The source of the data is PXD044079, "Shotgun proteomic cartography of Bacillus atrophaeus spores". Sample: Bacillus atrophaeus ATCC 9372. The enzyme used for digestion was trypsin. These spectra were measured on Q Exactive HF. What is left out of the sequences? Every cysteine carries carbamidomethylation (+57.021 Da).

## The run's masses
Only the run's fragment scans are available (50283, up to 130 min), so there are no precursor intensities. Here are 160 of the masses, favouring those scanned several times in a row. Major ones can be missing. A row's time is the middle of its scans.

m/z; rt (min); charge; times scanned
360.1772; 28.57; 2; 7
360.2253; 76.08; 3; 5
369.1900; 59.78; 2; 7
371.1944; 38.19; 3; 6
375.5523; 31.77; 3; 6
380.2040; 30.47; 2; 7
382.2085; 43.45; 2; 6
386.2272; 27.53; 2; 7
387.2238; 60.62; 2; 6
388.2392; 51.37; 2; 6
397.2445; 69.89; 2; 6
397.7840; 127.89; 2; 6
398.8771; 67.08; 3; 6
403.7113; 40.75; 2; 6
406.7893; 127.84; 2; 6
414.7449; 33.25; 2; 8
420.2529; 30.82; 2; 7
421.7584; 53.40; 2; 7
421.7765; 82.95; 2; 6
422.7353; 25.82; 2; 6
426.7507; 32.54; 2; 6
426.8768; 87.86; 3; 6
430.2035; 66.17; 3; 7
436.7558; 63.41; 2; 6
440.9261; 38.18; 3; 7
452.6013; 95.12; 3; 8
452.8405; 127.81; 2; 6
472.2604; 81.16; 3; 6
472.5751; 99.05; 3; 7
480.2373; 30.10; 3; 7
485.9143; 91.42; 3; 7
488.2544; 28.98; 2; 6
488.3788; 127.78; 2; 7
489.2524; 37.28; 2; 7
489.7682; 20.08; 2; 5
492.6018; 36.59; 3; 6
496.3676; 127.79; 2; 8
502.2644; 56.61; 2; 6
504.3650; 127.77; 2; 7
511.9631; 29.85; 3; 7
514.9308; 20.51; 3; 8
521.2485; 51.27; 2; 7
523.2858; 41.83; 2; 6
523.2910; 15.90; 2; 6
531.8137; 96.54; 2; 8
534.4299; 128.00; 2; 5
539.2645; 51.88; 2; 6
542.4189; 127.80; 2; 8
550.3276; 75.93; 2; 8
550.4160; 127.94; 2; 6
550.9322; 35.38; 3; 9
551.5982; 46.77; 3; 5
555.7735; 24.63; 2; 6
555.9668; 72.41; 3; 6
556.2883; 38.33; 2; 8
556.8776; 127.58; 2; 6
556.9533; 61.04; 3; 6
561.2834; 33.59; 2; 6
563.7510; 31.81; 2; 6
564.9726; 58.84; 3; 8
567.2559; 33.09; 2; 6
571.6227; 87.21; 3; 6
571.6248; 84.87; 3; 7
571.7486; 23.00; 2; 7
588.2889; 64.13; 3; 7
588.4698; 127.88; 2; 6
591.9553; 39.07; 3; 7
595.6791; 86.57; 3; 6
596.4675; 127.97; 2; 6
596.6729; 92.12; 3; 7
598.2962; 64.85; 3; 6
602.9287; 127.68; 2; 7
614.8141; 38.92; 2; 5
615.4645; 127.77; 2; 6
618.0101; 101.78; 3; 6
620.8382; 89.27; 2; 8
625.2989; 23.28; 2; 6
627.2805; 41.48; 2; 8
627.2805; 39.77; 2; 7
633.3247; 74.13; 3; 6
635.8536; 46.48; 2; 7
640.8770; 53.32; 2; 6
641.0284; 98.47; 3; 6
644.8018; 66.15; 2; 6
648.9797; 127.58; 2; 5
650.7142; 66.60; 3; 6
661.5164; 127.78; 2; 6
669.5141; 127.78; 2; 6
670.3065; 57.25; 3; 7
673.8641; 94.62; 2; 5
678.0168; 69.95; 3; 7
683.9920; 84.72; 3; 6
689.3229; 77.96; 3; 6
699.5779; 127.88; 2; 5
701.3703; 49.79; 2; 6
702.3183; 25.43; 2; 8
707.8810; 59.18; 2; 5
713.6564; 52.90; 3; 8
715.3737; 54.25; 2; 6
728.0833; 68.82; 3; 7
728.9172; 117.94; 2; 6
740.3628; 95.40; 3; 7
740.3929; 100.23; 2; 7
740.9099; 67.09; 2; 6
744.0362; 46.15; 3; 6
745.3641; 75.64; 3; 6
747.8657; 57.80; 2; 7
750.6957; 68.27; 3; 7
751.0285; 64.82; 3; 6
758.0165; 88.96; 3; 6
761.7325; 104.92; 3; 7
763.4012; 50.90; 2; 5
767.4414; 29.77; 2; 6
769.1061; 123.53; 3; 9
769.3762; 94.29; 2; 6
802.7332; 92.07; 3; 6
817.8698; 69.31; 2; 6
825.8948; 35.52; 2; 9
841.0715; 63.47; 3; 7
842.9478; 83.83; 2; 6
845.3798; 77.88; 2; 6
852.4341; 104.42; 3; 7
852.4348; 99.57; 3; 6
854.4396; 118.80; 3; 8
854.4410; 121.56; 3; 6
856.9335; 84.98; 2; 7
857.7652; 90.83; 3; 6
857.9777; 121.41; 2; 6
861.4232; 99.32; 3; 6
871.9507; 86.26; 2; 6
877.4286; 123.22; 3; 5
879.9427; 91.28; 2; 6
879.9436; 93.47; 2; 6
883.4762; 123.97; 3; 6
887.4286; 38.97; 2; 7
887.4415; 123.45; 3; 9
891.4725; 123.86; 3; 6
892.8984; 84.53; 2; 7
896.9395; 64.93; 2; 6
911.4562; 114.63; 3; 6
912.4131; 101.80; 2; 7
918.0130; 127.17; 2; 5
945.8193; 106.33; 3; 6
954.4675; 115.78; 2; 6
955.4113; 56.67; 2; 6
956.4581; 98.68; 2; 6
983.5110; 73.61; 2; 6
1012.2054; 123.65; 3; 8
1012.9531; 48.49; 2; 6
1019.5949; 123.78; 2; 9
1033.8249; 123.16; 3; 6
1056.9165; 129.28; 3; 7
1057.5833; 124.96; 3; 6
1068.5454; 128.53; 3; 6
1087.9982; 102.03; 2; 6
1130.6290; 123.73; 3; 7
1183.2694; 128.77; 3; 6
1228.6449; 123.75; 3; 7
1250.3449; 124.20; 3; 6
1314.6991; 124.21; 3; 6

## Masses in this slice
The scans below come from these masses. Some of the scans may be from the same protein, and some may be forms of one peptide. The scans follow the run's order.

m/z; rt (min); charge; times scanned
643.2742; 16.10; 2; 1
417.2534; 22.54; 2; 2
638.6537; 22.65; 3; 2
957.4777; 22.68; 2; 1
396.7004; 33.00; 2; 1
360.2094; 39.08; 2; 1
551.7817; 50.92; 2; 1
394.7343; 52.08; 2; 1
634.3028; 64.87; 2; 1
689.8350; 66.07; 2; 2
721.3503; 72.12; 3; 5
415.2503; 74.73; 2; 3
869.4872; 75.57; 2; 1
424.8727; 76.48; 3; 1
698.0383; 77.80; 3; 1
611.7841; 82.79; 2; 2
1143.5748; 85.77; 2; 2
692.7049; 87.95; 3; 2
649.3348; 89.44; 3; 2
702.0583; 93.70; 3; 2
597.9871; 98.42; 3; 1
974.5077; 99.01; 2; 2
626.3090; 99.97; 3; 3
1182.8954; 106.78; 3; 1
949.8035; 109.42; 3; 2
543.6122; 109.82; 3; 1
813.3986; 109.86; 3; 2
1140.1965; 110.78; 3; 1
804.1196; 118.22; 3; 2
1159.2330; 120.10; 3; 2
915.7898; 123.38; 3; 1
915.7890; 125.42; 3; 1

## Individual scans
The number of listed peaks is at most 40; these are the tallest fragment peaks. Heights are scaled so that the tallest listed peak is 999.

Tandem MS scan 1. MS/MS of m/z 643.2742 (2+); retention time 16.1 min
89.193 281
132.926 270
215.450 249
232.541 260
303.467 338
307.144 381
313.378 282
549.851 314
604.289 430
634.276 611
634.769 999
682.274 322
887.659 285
Putative peptide: QRFGDNCTCK
ID confidence: 0.60
Next best: something unlisted [0.40]
Identified fragments: {"307.14": "y2", "604.29": "b5", "634.28": "p-H2O++", "634.77": "p-NH3++", "682.27": "y5"}

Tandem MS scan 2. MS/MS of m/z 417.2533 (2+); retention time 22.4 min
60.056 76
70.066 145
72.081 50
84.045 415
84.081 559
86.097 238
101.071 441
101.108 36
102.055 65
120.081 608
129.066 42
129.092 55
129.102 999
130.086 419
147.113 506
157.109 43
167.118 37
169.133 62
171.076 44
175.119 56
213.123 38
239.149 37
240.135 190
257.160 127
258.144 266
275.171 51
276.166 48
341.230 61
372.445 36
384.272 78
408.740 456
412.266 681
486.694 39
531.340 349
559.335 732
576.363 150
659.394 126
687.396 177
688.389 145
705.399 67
Putative peptide: RIAAFQK
ID confidence: 0.99
Identified fragments: {"84.05": "immonium Q-NH3", "84.08": "immonium K-NH3", "86.10": "immonium L/I", "101.07": "immonium Q", "101.11": "immonium K", "120.08": "immonium F", "129.10": "y1-H2O", "130.09": "y1-NH3", "147.11": "y1", "257.16": "y2-H2O", "258.14": "y2-NH3", "275.17": "y2", "341.23": "b3", "384.27": "a4", "408.74": "p-NH3++", "412.27": "b4", "531.34": "a5", "559.34": "b5", "659.39": "a6", "687.40": "b6"}

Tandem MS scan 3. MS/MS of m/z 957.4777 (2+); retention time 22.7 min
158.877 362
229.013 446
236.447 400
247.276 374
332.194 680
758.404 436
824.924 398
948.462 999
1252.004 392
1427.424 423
Putative peptide: EHDQTLHEKVDHLNAK
ID confidence: 0.60
Next best: something unlisted [0.40]
Identified fragments: {"332.19": "y3", "758.40": "y13-NH3++", "948.46": "p-H2O++"}

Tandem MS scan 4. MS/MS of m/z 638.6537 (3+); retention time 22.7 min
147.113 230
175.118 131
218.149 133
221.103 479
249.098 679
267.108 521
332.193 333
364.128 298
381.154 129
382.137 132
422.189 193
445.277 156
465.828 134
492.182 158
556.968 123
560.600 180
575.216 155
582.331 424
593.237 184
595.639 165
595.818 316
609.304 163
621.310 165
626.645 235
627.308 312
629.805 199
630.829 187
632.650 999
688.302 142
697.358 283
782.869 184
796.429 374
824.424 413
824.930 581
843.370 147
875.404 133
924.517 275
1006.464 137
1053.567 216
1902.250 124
Putative peptide: EHDQTLHEKVDHLNAK
ID confidence: 0.99
Identified fragments: {"147.11": "y1", "218.15": "y2", "249.10": "b2-H2O", "267.11": "b2", "332.19": "y3", "364.13": "b3-H2O", "381.15": "int. HDQ", "382.14": "b3", "422.19": "b7-H2O++", "445.28": "y4", "492.18": "b4-H2O", "582.33": "y5", "593.24": "b5-H2O", "595.64": "y15+++", "595.82": "y10++", "609.30": "b10++", "632.65": "p-H2O+++", "697.36": "y6", "782.87": "b13-H2O++", "796.43": "y7", "824.42": "y14++", "824.93": "y14++ M+1", "843.37": "b7-H2O", "875.40": "b15-H2O++", "924.52": "y8", "1053.57": "y9"}

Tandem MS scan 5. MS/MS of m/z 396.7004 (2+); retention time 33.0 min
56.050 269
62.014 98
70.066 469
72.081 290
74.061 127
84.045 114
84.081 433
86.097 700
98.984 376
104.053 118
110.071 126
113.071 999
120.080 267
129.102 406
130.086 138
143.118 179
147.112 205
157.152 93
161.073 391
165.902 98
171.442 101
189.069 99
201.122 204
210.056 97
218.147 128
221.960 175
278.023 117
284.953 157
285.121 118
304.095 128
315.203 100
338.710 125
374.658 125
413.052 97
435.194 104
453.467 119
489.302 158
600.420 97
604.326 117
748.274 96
Putative peptide: GMDIGTAK
ID confidence: 0.99
Identified fragments: {"74.06": "immonium T", "84.08": "immonium K-NH3", "86.10": "immonium L/I", "104.05": "immonium M", "129.10": "y1-H2O", "130.09": "y1-NH3", "147.11": "y1", "161.07": "a2", "189.07": "b2", "201.12": "y2-NH3", "218.15": "y2", "304.10": "b3", "489.30": "y5", "604.33": "y6"}

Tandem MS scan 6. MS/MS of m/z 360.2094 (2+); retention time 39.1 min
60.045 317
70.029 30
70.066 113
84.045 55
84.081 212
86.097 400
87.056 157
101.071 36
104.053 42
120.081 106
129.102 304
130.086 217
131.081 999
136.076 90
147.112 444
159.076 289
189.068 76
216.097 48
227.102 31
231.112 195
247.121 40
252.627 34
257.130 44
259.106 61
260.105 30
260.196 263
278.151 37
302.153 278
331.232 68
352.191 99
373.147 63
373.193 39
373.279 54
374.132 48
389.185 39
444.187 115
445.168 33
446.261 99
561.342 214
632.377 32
Putative peptide: SAGMIIK
ID confidence: 0.99
Identified fragments: {"60.05": "a1", "84.08": "immonium K-NH3", "86.10": "immonium L/I", "104.05": "immonium M", "129.10": "y1-H2O", "130.09": "y1-NH3", "131.08": "a2", "147.11": "y1", "159.08": "b2", "189.07": "int. GM", "216.10": "b3", "260.11": "int. AGM", "260.20": "y2", "302.15": "int. GMI", "373.28": "y3", "561.34": "y5", "632.38": "y6"}

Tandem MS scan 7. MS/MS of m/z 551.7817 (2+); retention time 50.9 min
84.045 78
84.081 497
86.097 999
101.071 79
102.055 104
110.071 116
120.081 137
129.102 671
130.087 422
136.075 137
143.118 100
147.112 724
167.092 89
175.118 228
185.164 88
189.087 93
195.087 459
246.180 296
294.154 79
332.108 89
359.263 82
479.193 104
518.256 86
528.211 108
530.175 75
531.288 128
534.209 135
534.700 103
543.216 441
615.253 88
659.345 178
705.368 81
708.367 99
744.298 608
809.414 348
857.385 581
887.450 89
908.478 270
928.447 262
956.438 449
Putative peptide: (pyro)-QMSREELVK
ID confidence: 0.99
Identified fragments: {"84.05": "a1", "84.08": "immonium K-NH3", "86.10": "immonium L/I", "101.07": "immonium Q", "102.06": "immonium E", "129.10": "y1-H2O", "130.09": "y1-NH3", "147.11": "y1", "246.18": "y2", "359.26": "y3", "615.25": "b5", "744.30": "b6", "857.39": "b7", "928.45": "a8", "956.44": "b8"}
Likely co-fragmented peptide: SEDIQNELR/2 at m/z 552.27, with y1 175.12, b3 332.11, y4 531.29, y5 659.35, y7 887.45

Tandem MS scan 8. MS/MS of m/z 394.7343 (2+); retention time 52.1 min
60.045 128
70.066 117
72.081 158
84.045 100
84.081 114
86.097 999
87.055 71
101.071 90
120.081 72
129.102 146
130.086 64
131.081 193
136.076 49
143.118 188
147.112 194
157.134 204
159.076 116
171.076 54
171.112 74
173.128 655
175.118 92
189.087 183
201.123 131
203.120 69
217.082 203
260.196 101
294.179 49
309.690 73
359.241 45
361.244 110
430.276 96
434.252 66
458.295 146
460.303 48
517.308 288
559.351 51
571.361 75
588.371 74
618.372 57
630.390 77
Putative peptide: SALSALAR
ID confidence: 0.99
Identified fragments: {"60.05": "a1", "86.10": "immonium L/I", "131.08": "a2", "159.08": "b2", "175.12": "y1", "359.24": "y3", "430.28": "y4", "517.31": "y5", "630.39": "y6"}

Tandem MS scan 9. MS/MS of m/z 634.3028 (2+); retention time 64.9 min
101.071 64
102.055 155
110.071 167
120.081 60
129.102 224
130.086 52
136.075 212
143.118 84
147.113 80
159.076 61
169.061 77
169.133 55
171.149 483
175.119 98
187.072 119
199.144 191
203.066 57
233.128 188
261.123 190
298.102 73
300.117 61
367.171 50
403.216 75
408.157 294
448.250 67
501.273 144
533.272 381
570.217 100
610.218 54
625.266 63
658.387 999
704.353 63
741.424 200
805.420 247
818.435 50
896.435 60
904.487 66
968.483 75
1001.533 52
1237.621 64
Putative peptide: SDPYM(ox)PLSSVR
ID confidence: 0.99
Identified fragments: {"136.08": "immonium Y", "175.12": "y1", "203.07": "b2", "300.12": "b3", "403.22": "y7++", "408.16": "int. PYM(ox)", "448.25": "y4", "501.27": "y9-CH4SO++", "533.27": "y9++", "610.22": "b5", "658.39": "y6", "741.42": "y7-CH4SO", "805.42": "y7", "904.49": "y8-CH4SO", "968.48": "y8", "1001.53": "y9-CH4SO"}

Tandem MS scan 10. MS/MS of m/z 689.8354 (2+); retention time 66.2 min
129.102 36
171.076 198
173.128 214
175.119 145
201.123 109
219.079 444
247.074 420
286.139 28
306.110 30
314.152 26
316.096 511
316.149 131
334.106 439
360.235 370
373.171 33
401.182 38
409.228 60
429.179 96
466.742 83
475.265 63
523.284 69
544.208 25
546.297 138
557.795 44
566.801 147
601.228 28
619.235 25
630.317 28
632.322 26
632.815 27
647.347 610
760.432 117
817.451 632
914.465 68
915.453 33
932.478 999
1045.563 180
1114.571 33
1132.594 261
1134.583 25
Putative peptide: DMSIDGITADGKR
ID confidence: 0.99
Identified fragments: {"173.13": "int. SI-CO", "175.12": "y1", "201.12": "int. SI", "219.08": "a2", "247.07": "b2", "286.14": "int. IDG", "306.11": "a3", "316.10": "b3-H2O", "316.15": "int. SID", "334.11": "b3", "360.24": "y3", "373.17": "int. SIDG", "409.23": "y8++", "429.18": "b4-H2O", "466.74": "y9++", "475.27": "y4", "523.28": "y10++", "544.21": "b5-H2O", "546.30": "y5", "557.80": "y11-H2O++", "566.80": "y11++", "601.23": "b6-H2O", "619.24": "b6", "630.32": "y6-NH3", "632.32": "y12++", "647.35": "y6", "760.43": "y7", "817.45": "y8", "914.47": "y9-H2O", "915.45": "y9-NH3", "932.48": "y9", "1045.56": "y10", "1132.59": "y11"}

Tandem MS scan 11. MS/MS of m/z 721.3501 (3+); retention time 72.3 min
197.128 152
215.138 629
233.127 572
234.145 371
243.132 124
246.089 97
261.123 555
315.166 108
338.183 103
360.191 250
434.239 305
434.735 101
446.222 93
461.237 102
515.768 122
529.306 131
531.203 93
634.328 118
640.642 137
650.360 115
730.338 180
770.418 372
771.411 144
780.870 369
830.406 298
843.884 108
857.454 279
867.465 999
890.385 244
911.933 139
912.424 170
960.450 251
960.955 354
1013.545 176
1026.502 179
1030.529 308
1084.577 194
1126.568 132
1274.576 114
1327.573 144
Putative peptide: ELPYVTGQEDYPPARPDSK
ID confidence: 0.99
Identified fragments: {"215.14": "a2", "233.13": "int. PY-CO", "234.15": "y2", "243.13": "b2", "261.12": "int. PY", "360.19": "int. PYV", "434.24": "y8++", "446.22": "y4", "461.24": "int. PYVT", "515.77": "y9++", "634.33": "int. PPARPD", "640.64": "y17+++", "730.34": "y13++", "770.42": "y7", "780.87": "y14++", "830.41": "y15++", "867.47": "y8", "911.93": "y16++", "960.45": "y17++", "960.96": "y17++ M+1", "1030.53": "y9"}

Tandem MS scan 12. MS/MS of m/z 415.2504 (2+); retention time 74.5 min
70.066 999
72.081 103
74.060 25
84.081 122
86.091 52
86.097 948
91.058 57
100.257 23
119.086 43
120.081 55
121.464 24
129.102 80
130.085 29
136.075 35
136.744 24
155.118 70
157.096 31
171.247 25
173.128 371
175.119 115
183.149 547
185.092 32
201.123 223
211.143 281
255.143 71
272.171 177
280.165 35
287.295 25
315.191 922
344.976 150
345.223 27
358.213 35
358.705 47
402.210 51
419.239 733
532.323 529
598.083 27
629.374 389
Putative peptide: LSPLFPR
ID confidence: 0.99
Identified fragments: {"70.07": "immonium P", "86.10": "immonium L/I", "120.08": "immonium F", "157.10": "int. SP-CO", "173.13": "a2", "175.12": "y1", "183.15": "int. PL-CO", "185.09": "int. SP", "201.12": "b2", "211.14": "int. PL", "255.14": "y2-NH3", "272.17": "y2", "280.17": "b3-H2O", "315.19": "y5++", "358.21": "int. PLF", "358.71": "y6++", "402.21": "y3-NH3", "419.24": "y3", "532.32": "y4", "629.37": "y5"}

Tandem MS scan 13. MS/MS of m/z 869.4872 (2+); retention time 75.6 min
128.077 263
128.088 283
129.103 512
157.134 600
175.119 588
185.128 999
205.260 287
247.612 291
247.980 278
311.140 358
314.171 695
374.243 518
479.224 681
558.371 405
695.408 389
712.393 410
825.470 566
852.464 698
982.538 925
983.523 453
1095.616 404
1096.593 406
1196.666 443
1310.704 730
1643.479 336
Putative peptide: AIELGGTITGEHGVGVVK as its M+1 isotope
ID confidence: 0.90
Identified fragments: {"129.10": "y1-H2O", "157.13": "a2", "185.13": "b2", "314.17": "b3", "712.39": "y15++", "982.54": "y10", "1095.62": "y11", "1196.67": "y12", "1310.70": "y14"}

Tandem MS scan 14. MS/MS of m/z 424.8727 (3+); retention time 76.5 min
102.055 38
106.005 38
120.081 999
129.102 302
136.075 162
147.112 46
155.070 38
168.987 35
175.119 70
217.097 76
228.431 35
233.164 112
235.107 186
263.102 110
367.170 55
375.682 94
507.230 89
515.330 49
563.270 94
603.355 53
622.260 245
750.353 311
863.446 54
Putative peptide: FDFIKDMNSR
ID confidence: 0.99
Identified fragments: {"120.08": "immonium F", "175.12": "y1", "235.11": "a2", "263.10": "b2", "367.17": "y6-NH3++", "375.68": "y6++", "507.23": "y4", "563.27": "y9++", "622.26": "y5", "750.35": "y6", "863.45": "y7"}

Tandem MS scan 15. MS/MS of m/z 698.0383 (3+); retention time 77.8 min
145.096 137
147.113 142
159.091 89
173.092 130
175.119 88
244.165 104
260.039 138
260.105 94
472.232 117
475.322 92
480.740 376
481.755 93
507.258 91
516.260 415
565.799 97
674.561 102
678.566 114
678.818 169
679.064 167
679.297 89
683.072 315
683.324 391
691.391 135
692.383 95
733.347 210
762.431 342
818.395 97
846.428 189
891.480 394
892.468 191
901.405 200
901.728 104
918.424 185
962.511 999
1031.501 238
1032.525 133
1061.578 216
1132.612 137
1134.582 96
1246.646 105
Putative peptide: M(ox)NKTELINAVAEASELSKK
ID confidence: 0.99
Identified fragments: {"147.11": "y1", "472.23": "b8-NH3++", "475.32": "y4", "480.74": "b8++", "481.76": "y9++", "507.26": "b9-H2O++", "516.26": "b9++", "565.80": "b10++", "691.39": "y6", "733.35": "b6", "762.43": "y7", "846.43": "b7", "891.48": "y8", "962.51": "y9", "1031.50": "b9", "1061.58": "y10", "1132.61": "y11", "1246.65": "y12"}

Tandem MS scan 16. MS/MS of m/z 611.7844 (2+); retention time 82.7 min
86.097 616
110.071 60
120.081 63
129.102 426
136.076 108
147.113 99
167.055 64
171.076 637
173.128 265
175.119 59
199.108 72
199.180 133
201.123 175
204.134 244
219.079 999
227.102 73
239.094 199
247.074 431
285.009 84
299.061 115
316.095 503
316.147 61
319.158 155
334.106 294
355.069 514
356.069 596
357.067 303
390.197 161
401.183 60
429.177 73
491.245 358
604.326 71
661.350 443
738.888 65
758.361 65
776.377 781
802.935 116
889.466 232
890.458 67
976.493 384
Against scan 10, the neutral mass is about 156.10 Da lighter. Shared peaks include scan 10's b2 and b3. Moved by the same mass: that scan's y3 to 204.13 (y2 here), y4 to 319.16 (y3 here), y5 to 390.20 (y4 here), y6 to 491.25 (y5 here), y7 to 604.33 (y6 here).
Putative peptide: DMSIDGITADGK
ID confidence: 0.99
Identified fragments: {"86.10": "immonium L/I", "129.10": "y1-H2O", "147.11": "y1", "173.13": "int. SI-CO", "201.12": "int. SI", "204.13": "y2", "219.08": "a2", "247.07": "b2", "316.10": "b3-H2O", "316.15": "int. SID", "319.16": "y3", "334.11": "b3", "390.20": "y4", "429.18": "b4-H2O", "491.25": "y5", "604.33": "y6", "661.35": "y7", "758.36": "y8-H2O", "776.38": "y8", "889.47": "y9", "976.49": "y10"}

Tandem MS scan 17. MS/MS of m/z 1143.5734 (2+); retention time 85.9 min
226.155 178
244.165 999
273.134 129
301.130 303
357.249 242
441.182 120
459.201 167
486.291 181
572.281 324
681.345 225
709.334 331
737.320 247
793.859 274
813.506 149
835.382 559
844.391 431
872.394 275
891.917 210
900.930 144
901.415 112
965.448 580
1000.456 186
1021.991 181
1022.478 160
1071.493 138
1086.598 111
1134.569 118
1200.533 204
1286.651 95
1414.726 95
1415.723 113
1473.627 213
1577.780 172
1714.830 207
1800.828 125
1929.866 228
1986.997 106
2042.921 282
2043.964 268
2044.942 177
Putative peptide: HYSALHYQAEGTDLTIELPK
ID confidence: 0.99
Identified fragments: {"226.16": "y2-H2O", "244.17": "y2", "273.13": "a2", "301.13": "b2", "357.25": "y3", "441.18": "b4-H2O", "459.20": "b4", "486.29": "y4", "572.28": "b5", "681.35": "a6", "709.33": "b6", "737.32": "b13++", "793.86": "b14++", "813.51": "y7", "835.38": "b15-H2O++", "844.39": "b15++", "872.39": "b7", "891.92": "b16-H2O++", "900.93": "b16++", "965.45": "b17++", "1000.46": "b8", "1021.99": "b18++", "1071.49": "b9", "1086.60": "y10", "1134.57": "p-H2O++", "1200.53": "b10", "1414.73": "y13", "1415.72": "y13 M+1", "1473.63": "b13", "1577.78": "y14", "1714.83": "y15", "1800.83": "b16", "1929.87": "b17"}

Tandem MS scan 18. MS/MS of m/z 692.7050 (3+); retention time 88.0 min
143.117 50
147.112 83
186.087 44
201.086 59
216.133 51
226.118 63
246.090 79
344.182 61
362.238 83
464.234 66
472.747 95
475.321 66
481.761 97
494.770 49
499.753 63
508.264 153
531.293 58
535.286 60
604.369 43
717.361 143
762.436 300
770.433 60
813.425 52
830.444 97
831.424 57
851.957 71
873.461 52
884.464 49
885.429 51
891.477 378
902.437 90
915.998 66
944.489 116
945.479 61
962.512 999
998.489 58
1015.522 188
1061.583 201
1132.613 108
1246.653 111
Against scan 15, this peptide measures about 16.00 Da lighter. Recurring here: scan 15's y4, y7, y8, y9, y9++, y10, y11 and y12. Shifted by that mass, divided by the ion's charge: scan 15's b6 to 717.36, b7 to 830.44, b8++ to 472.75, b9 to 1015.52, b9++ to 508.26.
Putative peptide: MNKTELINAVAEASELSKK
ID confidence: 0.99
Identified fragments: {"147.11": "y1", "186.09": "int. NA", "201.09": "int. AE", "216.13": "int. SK", "246.09": "b2", "344.18": "int. TEL", "362.24": "y3", "464.23": "b8-NH3++", "472.75": "b8++", "475.32": "y4", "481.76": "y9++", "499.75": "b9-NH3++", "508.26": "b9++", "531.29": "y10++", "604.37": "y5", "717.36": "b6", "762.44": "y7", "813.43": "b7-NH3", "830.44": "b7", "851.96": "y16++", "873.46": "y8-H2O", "891.48": "y8", "916.00": "y17++", "944.49": "b8", "945.48": "y9-NH3", "962.51": "y9", "998.49": "b9-NH3", "1015.52": "b9", "1061.58": "y10", "1132.61": "y11", "1246.65": "y12"}

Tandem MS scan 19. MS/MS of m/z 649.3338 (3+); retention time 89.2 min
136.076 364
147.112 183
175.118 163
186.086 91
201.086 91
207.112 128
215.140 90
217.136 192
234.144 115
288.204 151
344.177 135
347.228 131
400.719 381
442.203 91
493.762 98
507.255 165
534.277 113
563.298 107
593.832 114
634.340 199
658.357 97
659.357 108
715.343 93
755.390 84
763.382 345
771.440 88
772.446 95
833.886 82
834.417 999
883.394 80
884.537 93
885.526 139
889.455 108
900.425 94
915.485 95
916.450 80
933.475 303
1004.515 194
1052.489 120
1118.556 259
Putative peptide: M(ox)NKTE(-h2o)LINAVAEASELSK
ID confidence: 0.45
Next best: M(ox)NKT(-h2o)ELINAVAEASELSK [0.35]; something unlisted [0.20]
The fragments leave the site open.
Identified fragments (top candidate): {"147.11": "y1", "186.09": "int. NA", "201.09": "int. AE", "234.14": "y2", "347.23": "y3", "493.76": "y10-H2O++", "507.26": "b9++", "563.30": "y5", "634.34": "y6", "715.34": "b6", "763.38": "y7", "834.42": "y8", "900.43": "b17++", "915.49": "y9-H2O", "916.45": "y9-NH3", "933.48": "y9", "1004.52": "y10", "1118.56": "y11"}

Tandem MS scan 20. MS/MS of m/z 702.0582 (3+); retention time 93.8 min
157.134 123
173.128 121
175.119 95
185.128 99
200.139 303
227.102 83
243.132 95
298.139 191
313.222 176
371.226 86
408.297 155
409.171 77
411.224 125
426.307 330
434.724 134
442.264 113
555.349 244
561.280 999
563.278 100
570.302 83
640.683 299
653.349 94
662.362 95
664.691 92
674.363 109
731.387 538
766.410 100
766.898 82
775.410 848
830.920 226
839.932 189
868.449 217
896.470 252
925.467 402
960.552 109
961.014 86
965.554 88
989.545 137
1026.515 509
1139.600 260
Putative peptide: IAKLEPEALLTGHGIPMTGR
ID confidence: 0.99
Identified fragments: {"157.13": "a2", "175.12": "y1", "185.13": "b2", "200.14": "int. AK", "227.10": "int. EP", "243.13": "int. LE", "298.14": "int. PEA", "313.22": "b3", "371.23": "int. KLE", "408.30": "b4-H2O", "411.22": "int. PEAL", "426.31": "b4", "434.72": "y8++", "442.26": "int. AKLE", "555.35": "b5", "561.28": "y5", "570.30": "y11++", "640.68": "y18+++", "662.36": "y13++", "674.36": "y6", "731.39": "y7", "766.41": "y15-H2O++", "766.90": "y15-NH3++", "775.41": "y15++", "830.92": "y16-H2O++", "839.93": "y16++", "868.45": "y8", "896.47": "y17++", "925.47": "y9", "1026.52": "y10", "1139.60": "y11"}

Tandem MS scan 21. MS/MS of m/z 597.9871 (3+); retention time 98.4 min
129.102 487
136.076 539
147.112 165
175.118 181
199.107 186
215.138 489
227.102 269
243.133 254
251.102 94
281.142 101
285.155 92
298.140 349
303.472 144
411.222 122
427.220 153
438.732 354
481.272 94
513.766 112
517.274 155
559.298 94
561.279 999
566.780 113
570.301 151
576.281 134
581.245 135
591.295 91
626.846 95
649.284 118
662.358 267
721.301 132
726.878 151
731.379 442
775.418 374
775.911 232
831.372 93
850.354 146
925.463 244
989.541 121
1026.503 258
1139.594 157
Compared with scan 20, the neutral mass is about 312.21 Da lighter. Recurring here: that scan's y5, y7, y9, y10, y11, y11++, y13++ and y15++. Shifted by that mass: that scan's b5 to 243.13 (b2 here).
Putative peptide: LEPEALLTGHGIPMTGR
ID confidence: 0.99
Identified fragments: {"175.12": "y1", "199.11": "int. EP-CO", "215.14": "a2", "227.10": "int. EP", "243.13": "b2", "281.14": "y5++", "298.14": "int. PEA", "411.22": "int. PEAL", "513.77": "y10++", "517.27": "y15+++", "561.28": "y5", "570.30": "y11++", "626.85": "y12++", "662.36": "y13++", "726.88": "y14++", "731.38": "y7", "775.42": "y15++", "925.46": "y9", "1026.50": "y10", "1139.59": "y11"}

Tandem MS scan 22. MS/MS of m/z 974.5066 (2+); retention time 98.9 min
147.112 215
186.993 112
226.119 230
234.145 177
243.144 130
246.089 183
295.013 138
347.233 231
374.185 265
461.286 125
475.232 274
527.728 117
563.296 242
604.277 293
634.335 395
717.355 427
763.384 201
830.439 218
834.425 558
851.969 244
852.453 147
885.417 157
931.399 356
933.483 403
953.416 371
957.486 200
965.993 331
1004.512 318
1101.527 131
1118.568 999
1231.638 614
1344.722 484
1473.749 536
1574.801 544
Relative to scan 18, this peptide measures about 128.09 Da lighter. The peaks in common include scan 18's b2, b6, b7 and y1. Shifted by that mass: scan 18's y3 to 234.15 (y2 here), y4 to 347.23 (y3 here), y7 to 634.34 (y6 here), y8 to 763.38 (y7 here), y9 to 834.43 (y8 here).
Putative peptide: MNKTELINAVAEASELSK
ID confidence: 0.99
Identified fragments: {"147.11": "y1", "234.15": "y2", "243.14": "int. NK", "246.09": "b2", "347.23": "y3", "374.19": "b3", "475.23": "b4", "563.30": "y5", "604.28": "b5", "634.34": "y6", "717.36": "b6", "763.38": "y7", "830.44": "b7", "834.43": "y8", "851.97": "y16++", "933.48": "y9", "965.99": "p-NH3++", "1004.51": "y10", "1101.53": "y11-NH3", "1118.57": "y11", "1231.64": "y12", "1344.72": "y13", "1473.75": "y14", "1574.80": "y15"}

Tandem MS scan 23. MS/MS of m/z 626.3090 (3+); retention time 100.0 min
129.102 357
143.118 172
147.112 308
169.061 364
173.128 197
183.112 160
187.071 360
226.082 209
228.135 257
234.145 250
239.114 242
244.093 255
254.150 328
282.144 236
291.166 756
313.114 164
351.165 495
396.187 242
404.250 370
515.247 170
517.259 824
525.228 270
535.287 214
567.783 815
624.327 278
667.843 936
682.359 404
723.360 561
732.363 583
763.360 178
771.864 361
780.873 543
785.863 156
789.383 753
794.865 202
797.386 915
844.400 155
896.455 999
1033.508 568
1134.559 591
Putative peptide: EGLNESITHVDFMIGSK
ID confidence: 0.99
Identified fragments: {"129.10": "y1-H2O", "147.11": "y1", "169.06": "b2-H2O", "187.07": "b2", "226.08": "int. NE-H2O", "228.14": "int. LN", "234.15": "y2", "239.11": "int. TH", "244.09": "int. NE", "282.14": "b3-H2O", "291.17": "y3", "396.19": "b4-H2O", "404.25": "y4", "517.26": "y9++", "525.23": "b5-H2O", "535.29": "y5", "567.78": "y10++", "624.33": "y11++", "667.84": "y12++", "682.36": "y6", "723.36": "y13-H2O++", "732.36": "y13++", "780.87": "y14-NH3++", "789.38": "y14++", "797.39": "y7", "844.40": "b8", "896.46": "y8", "1033.51": "y9", "1134.56": "y10"}

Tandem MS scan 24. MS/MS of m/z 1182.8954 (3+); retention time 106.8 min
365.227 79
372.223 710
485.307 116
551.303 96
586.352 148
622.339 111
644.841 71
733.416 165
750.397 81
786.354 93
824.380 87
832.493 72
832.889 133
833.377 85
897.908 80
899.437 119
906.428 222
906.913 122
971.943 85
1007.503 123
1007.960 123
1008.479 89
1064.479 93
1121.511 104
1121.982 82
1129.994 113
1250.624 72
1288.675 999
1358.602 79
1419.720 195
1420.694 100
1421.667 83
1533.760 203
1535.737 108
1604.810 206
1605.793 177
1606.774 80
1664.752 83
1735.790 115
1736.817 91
Putative peptide: KHVWAGAGSINENGNEFMANMPTEEVFTLPQK
ID confidence: 0.99
Identified fragments: {"365.23": "b3", "372.22": "y3", "485.31": "y4", "551.30": "b4", "586.35": "y5", "622.34": "b5", "644.84": "y11++", "733.42": "y6", "750.40": "b7", "824.38": "b16-NH3++", "832.49": "y7", "832.89": "b16++", "897.91": "b17-NH3++", "906.43": "b17++", "971.94": "b18++", "1064.48": "b20++", "1121.51": "b21-NH3++", "1129.99": "b21++", "1250.62": "b12", "1288.68": "y11", "1419.72": "y12", "1421.67": "b14", "1533.76": "y13", "1535.74": "b15", "1604.81": "y14", "1664.75": "b16"}

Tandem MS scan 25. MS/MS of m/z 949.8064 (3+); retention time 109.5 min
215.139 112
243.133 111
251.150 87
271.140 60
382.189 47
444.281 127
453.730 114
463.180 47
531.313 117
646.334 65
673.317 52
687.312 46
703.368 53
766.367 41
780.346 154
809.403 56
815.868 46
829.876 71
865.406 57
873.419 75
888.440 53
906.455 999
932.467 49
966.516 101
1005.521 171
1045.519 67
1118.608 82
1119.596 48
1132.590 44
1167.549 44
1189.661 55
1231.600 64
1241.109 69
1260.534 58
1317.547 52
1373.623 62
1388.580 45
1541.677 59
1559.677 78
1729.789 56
Putative peptide: ELVETDEGSHYLGEVALVPYDSPISK
ID confidence: 0.99
Identified fragments: {"215.14": "a2", "243.13": "b2", "444.28": "y4", "453.73": "y8++", "463.18": "int. PYDS", "531.31": "y5", "646.33": "y6", "673.32": "int. PYDSPI", "687.31": "b6", "780.35": "b14++", "809.40": "y7", "829.88": "b15++", "865.41": "b16++", "888.44": "y8-H2O", "906.46": "y8", "1005.52": "y9", "1118.61": "y10", "1189.66": "y11", "1260.53": "b11", "1373.62": "b12", "1541.68": "b14-H2O", "1559.68": "b14", "1729.79": "b16"}

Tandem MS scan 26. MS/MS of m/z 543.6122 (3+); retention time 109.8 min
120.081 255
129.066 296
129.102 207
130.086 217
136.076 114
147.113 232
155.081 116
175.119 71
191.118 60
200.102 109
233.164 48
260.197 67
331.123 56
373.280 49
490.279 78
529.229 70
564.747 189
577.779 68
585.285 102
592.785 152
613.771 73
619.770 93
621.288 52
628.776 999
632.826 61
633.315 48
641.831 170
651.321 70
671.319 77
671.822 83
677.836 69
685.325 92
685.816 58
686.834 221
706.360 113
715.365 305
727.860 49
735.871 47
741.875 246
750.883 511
Putative peptide: GAAFISVVSSSPDLLK, carrying a calcium ion in place of two protons (+37.947 Da) at an undetermined site
ID confidence: 0.40
Next best: something unlisted [0.60]
Identified fragments: {"120.08": "immonium F", "129.07": "b2", "129.10": "y1-H2O", "130.09": "y1-NH3", "147.11": "y1", "200.10": "b3", "260.20": "y2", "373.28": "y3", "585.29": "y11++", "632.83": "y12-H2O++", "633.32": "y12-NH3++", "641.83": "y12++", "706.36": "y13-H2O++", "715.37": "y13++", "741.88": "y14-H2O++", "750.88": "y14++"}

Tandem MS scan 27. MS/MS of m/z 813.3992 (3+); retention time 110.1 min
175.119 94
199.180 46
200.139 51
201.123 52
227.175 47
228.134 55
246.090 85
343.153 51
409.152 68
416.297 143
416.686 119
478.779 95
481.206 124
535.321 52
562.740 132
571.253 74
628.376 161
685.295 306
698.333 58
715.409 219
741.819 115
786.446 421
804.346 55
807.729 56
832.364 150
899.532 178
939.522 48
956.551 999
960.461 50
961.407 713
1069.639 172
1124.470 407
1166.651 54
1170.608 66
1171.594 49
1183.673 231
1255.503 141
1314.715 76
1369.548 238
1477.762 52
Putative peptide: no peptide assigned
Several fragments fit a peptide of similar m/z: MLDVNNFEYMNIGLASPDKIR/3 at m/z 814.07, with y1 175.12, y3 416.30, y5 628.38, y6 715.41, y7 786.45, y8 899.53, y9 956.55, y10 1069.64, y11 1183.67, y12 1314.72

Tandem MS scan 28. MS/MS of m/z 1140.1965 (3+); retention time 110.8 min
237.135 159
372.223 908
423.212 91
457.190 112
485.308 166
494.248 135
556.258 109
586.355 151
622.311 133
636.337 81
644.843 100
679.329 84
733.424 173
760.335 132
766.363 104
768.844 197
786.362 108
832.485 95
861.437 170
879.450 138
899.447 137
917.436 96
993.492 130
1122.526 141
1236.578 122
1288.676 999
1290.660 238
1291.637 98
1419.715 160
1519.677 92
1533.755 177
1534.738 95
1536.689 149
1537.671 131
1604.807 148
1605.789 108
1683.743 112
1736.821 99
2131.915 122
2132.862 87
Against scan 24, this peptide measures about 128.10 Da lighter. The peaks in common include that scan's y5, y6, y7, y11, y11++, y12, y13 and y14. Shifted by that mass: that scan's b3 to 237.14 (b2 here), b4 to 423.21 (b3 here), b5 to 494.25 (b4 here), b7 to 622.31 (b6 here), b12 to 1122.53 (b11 here).
Putative peptide: HVWAGAGSINENGNEFMANMPTEEVFTLPQK
ID confidence: 0.99
Identified fragments: {"237.14": "b2", "372.22": "y3", "423.21": "b3", "457.19": "int. PTEE", "485.31": "y4", "494.25": "b4", "556.26": "int. PTEEV", "586.36": "y5", "622.31": "b6", "636.34": "y11-NH3++", "644.84": "y11++", "679.33": "b7", "733.42": "y6", "760.34": "b15-NH3++", "766.36": "b8", "768.84": "b15++", "832.49": "y7", "861.44": "b9-H2O", "879.45": "b9", "993.49": "b10", "1122.53": "b11", "1236.58": "b12", "1288.68": "y11", "1419.72": "y12", "1519.68": "b15-NH3", "1533.76": "y13", "1536.69": "b15", "1604.81": "y14", "1683.74": "b16"}

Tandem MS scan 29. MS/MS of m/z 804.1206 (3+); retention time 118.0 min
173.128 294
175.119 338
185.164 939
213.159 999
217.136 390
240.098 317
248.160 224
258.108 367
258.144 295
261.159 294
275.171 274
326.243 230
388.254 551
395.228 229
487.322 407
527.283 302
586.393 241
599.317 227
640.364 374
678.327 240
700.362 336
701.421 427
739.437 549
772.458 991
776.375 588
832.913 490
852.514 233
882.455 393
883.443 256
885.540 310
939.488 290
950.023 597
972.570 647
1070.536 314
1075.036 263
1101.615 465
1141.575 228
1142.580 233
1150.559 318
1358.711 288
Putative peptide: VLLAGDAVITVEQESLADVVIQK
ID confidence: 0.99
Identified fragments: {"185.16": "a2", "213.16": "b2", "240.10": "int. EQ-H2O", "258.11": "int. EQ", "258.14": "y2-NH3", "275.17": "y2", "326.24": "b3", "388.25": "y3", "487.32": "y4", "586.39": "y5", "640.36": "b7", "701.42": "y6", "739.44": "b8", "772.46": "y7", "852.51": "b9", "885.54": "y8", "972.57": "y9", "1101.62": "y10", "1358.71": "y12"}

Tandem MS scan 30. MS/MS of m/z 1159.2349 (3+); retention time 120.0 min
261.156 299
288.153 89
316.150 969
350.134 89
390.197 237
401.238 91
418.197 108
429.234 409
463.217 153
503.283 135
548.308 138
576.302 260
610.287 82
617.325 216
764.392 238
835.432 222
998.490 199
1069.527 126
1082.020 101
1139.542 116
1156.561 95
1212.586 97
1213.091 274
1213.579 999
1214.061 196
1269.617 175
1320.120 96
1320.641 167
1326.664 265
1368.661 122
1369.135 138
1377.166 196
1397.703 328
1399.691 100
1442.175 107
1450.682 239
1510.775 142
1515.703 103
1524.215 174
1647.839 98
Putative peptide: SDILFFNTLFDENASNHLAIGSAYAFNIEGGK
ID confidence: 0.99
Identified fragments: {"261.16": "y3", "288.15": "a3", "316.15": "b3", "390.20": "y4", "401.24": "a4", "429.23": "b4", "503.28": "y5", "548.31": "a5", "576.30": "b5", "617.33": "y6", "764.39": "y7", "835.43": "y8", "998.49": "y9", "1069.53": "y10", "1082.02": "y21++", "1139.54": "y22++", "1156.56": "y11", "1213.09": "y23++", "1213.58": "y12", "1269.62": "y24++", "1320.12": "y25++", "1326.66": "y13", "1368.66": "y26-NH3++", "1377.17": "y26++", "1397.70": "y14", "1442.18": "y27-NH3++", "1450.68": "y27++", "1510.78": "y15", "1515.70": "y28-NH3++", "1524.22": "y28++", "1647.84": "y16"}

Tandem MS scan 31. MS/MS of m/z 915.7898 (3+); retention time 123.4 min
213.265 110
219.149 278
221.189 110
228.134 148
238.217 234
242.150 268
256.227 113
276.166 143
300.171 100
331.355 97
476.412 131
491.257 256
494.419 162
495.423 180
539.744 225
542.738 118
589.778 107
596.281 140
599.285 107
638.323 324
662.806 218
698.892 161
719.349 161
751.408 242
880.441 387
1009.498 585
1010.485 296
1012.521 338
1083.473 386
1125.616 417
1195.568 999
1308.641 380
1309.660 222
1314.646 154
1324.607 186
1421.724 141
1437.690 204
Putative peptide: VFPGHSEEEAIQLLWEEIFNTTR
ID confidence: 0.90
Identified fragments: {"219.15": "a2", "242.15": "int. IQ", "276.17": "y2", "300.17": "int. LW", "491.26": "y4", "589.78": "b11-H2O++", "638.32": "y5", "662.81": "b12++", "719.35": "b13++", "751.41": "y6", "880.44": "y7", "1009.50": "y8", "1083.47": "b10", "1195.57": "y9", "1308.64": "y10", "1314.65": "y22-H2O++", "1324.61": "b12", "1421.72": "y11", "1437.69": "b13"}

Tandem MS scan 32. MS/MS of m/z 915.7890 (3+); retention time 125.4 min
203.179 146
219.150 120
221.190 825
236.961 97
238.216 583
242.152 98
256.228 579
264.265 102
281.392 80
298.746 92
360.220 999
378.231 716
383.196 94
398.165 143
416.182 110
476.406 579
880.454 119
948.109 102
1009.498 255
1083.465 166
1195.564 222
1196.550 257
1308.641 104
Same precursor as scan 31, but 2 min later. Recurring here: that scan's b10, y7, y8, y9 and y10.
Putative peptide: VFPGHSEEEAIQLLWEEIFNTTR
ID confidence: 0.90
Identified fragments: {"219.15": "a2", "880.45": "y7", "1009.50": "y8", "1083.47": "b10", "1195.56": "y9", "1196.55": "b11", "1308.64": "y10"}

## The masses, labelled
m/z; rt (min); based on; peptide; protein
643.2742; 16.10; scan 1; QRFGDNCTCK (uncertain); Metal-dependent hydrolase (A0ABM5LTS1), if the peptide is right
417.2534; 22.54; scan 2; RIAAFQK; Aminopeptidase (A0ABM5LW09)
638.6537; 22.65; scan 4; EHDQTLHEKVDHLNAK; Aminopeptidase (A0ABM5LW09)
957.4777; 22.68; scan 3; EHDQTLHEKVDHLNAK (uncertain); Aminopeptidase (A0ABM5LW09), if the peptide is right
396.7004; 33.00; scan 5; GMDIGTAK; miaA
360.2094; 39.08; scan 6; SAGMIIK; Metal-dependent hydrolase (A0ABM5LTS1)
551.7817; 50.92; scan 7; (pyro)-QMSREELVK; Aminopeptidase (A0ABM5LW09)
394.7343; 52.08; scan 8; SALSALAR; Glycolate oxidase subunit (A0ABM5LZQ0)
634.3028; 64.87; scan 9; SDPYM(ox)PLSSVR; Metal-dependent hydrolase (A0ABM5LTS1)
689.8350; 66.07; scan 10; DMSIDGITADGKR; Aminopeptidase (A0ABM5LW09)
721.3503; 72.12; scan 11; ELPYVTGQEDYPPARPDSK; Metal-dependent hydrolase (A0ABM5LTS1)
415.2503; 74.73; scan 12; LSPLFPR; Metal-dependent hydrolase (A0ABM5LTS1)
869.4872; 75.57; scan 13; AIELGGTITGEHGVGVVK as its M+1 isotope; Glycolate oxidase subunit (A0ABM5LZQ0)
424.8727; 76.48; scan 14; FDFIKDMNSR; guaC
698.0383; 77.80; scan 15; M(ox)NKTELINAVAEASELSKK; Non-specific DNA-binding protein HBsu signal recognition particle-like (SRP) component (A0ABM5LYH2)
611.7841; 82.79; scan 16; DMSIDGITADGK; Aminopeptidase (A0ABM5LW09)
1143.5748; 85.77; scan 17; HYSALHYQAEGTDLTIELPK; Aminopeptidase (A0ABM5LW09)
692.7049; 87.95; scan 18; MNKTELINAVAEASELSKK; Non-specific DNA-binding protein HBsu signal recognition particle-like (SRP) component (A0ABM5LYH2)
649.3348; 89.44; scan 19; M(ox)NKTE(-h2o)LINAVAEASELSK (only a guess); Non-specific DNA-binding protein HBsu signal recognition particle-like (SRP) component (A0ABM5LYH2), if the peptide is right
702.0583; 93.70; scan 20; IAKLEPEALLTGHGIPMTGR; Metal-dependent hydrolase (A0ABM5LTS1)
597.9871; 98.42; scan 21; LEPEALLTGHGIPMTGR; Metal-dependent hydrolase (A0ABM5LTS1)
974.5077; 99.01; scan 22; MNKTELINAVAEASELSK; Non-specific DNA-binding protein HBsu signal recognition particle-like (SRP) component (A0ABM5LYH2)
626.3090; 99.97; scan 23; EGLNESITHVDFMIGSK; Aminopeptidase (A0ABM5LW09)
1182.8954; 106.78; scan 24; KHVWAGAGSINENGNEFMANMPTEEVFTLPQK; Aminopeptidase (A0ABM5LW09)
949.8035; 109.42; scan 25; ELVETDEGSHYLGEVALVPYDSPISK; Aminopeptidase (A0ABM5LW09)
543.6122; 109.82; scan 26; GAAFISVVSSSPDLLK with a calcium ion in place of two protons (+37.947 Da); the site is not settled (only a guess); Aminopeptidase (A0ABM5LW09), if the peptide is right
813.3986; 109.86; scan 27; unlabelled; -
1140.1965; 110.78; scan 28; HVWAGAGSINENGNEFMANMPTEEVFTLPQK; Aminopeptidase (A0ABM5LW09)
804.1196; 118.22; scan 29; VLLAGDAVITVEQESLADVVIQK; Metal-dependent hydrolase (A0ABM5LTS1)
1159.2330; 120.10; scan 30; SDILFFNTLFDENASNHLAIGSAYAFNIEGGK; Aminopeptidase (A0ABM5LW09)
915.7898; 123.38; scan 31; VFPGHSEEEAIQLLWEEIFNTTR; Aminopeptidase (A0ABM5LW09)
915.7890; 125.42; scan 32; VFPGHSEEEAIQLLWEEIFNTTR; Aminopeptidase (A0ABM5LW09)

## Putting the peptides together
- Scans 2, 4, 7, 10, 16, 17, 23, 24, 25, 28, 30, 31 and 32: 12 peptides of Aminopeptidase (BATR1942_04990, A0ABM5LW09). These scans cover residues 116-122, 156-178, 190-257 and 303-399 of its 410 residues. Scans 3 and 26 may belong here too.
- Scans 6, 9, 11, 12, 20, 21 and 29: 7 peptides of Metal-dependent hydrolase (BATR1942_01415, A0ABM5LTS1). These scans cover residues 2-12, 55-61, 106-124, 131-137, 183-205 and 229-248 of its 265 residues. Scan 1 may belong here too.
- Scans 8 and 13: 2 peptides of Glycolate oxidase subunit (BATR1942_12100, A0ABM5LZQ0). These scans cover residues 325-332 and 406-423 of its 470 residues.
- Scans 15, 18 and 22: 2 peptides of Non-specific DNA-binding protein HBsu signal recognition particle-like (SRP) component (BATR1942_09265, A0ABM5LYH2). These scans cover residues 1-19 of its 92 residues. Scan 19 may belong here too.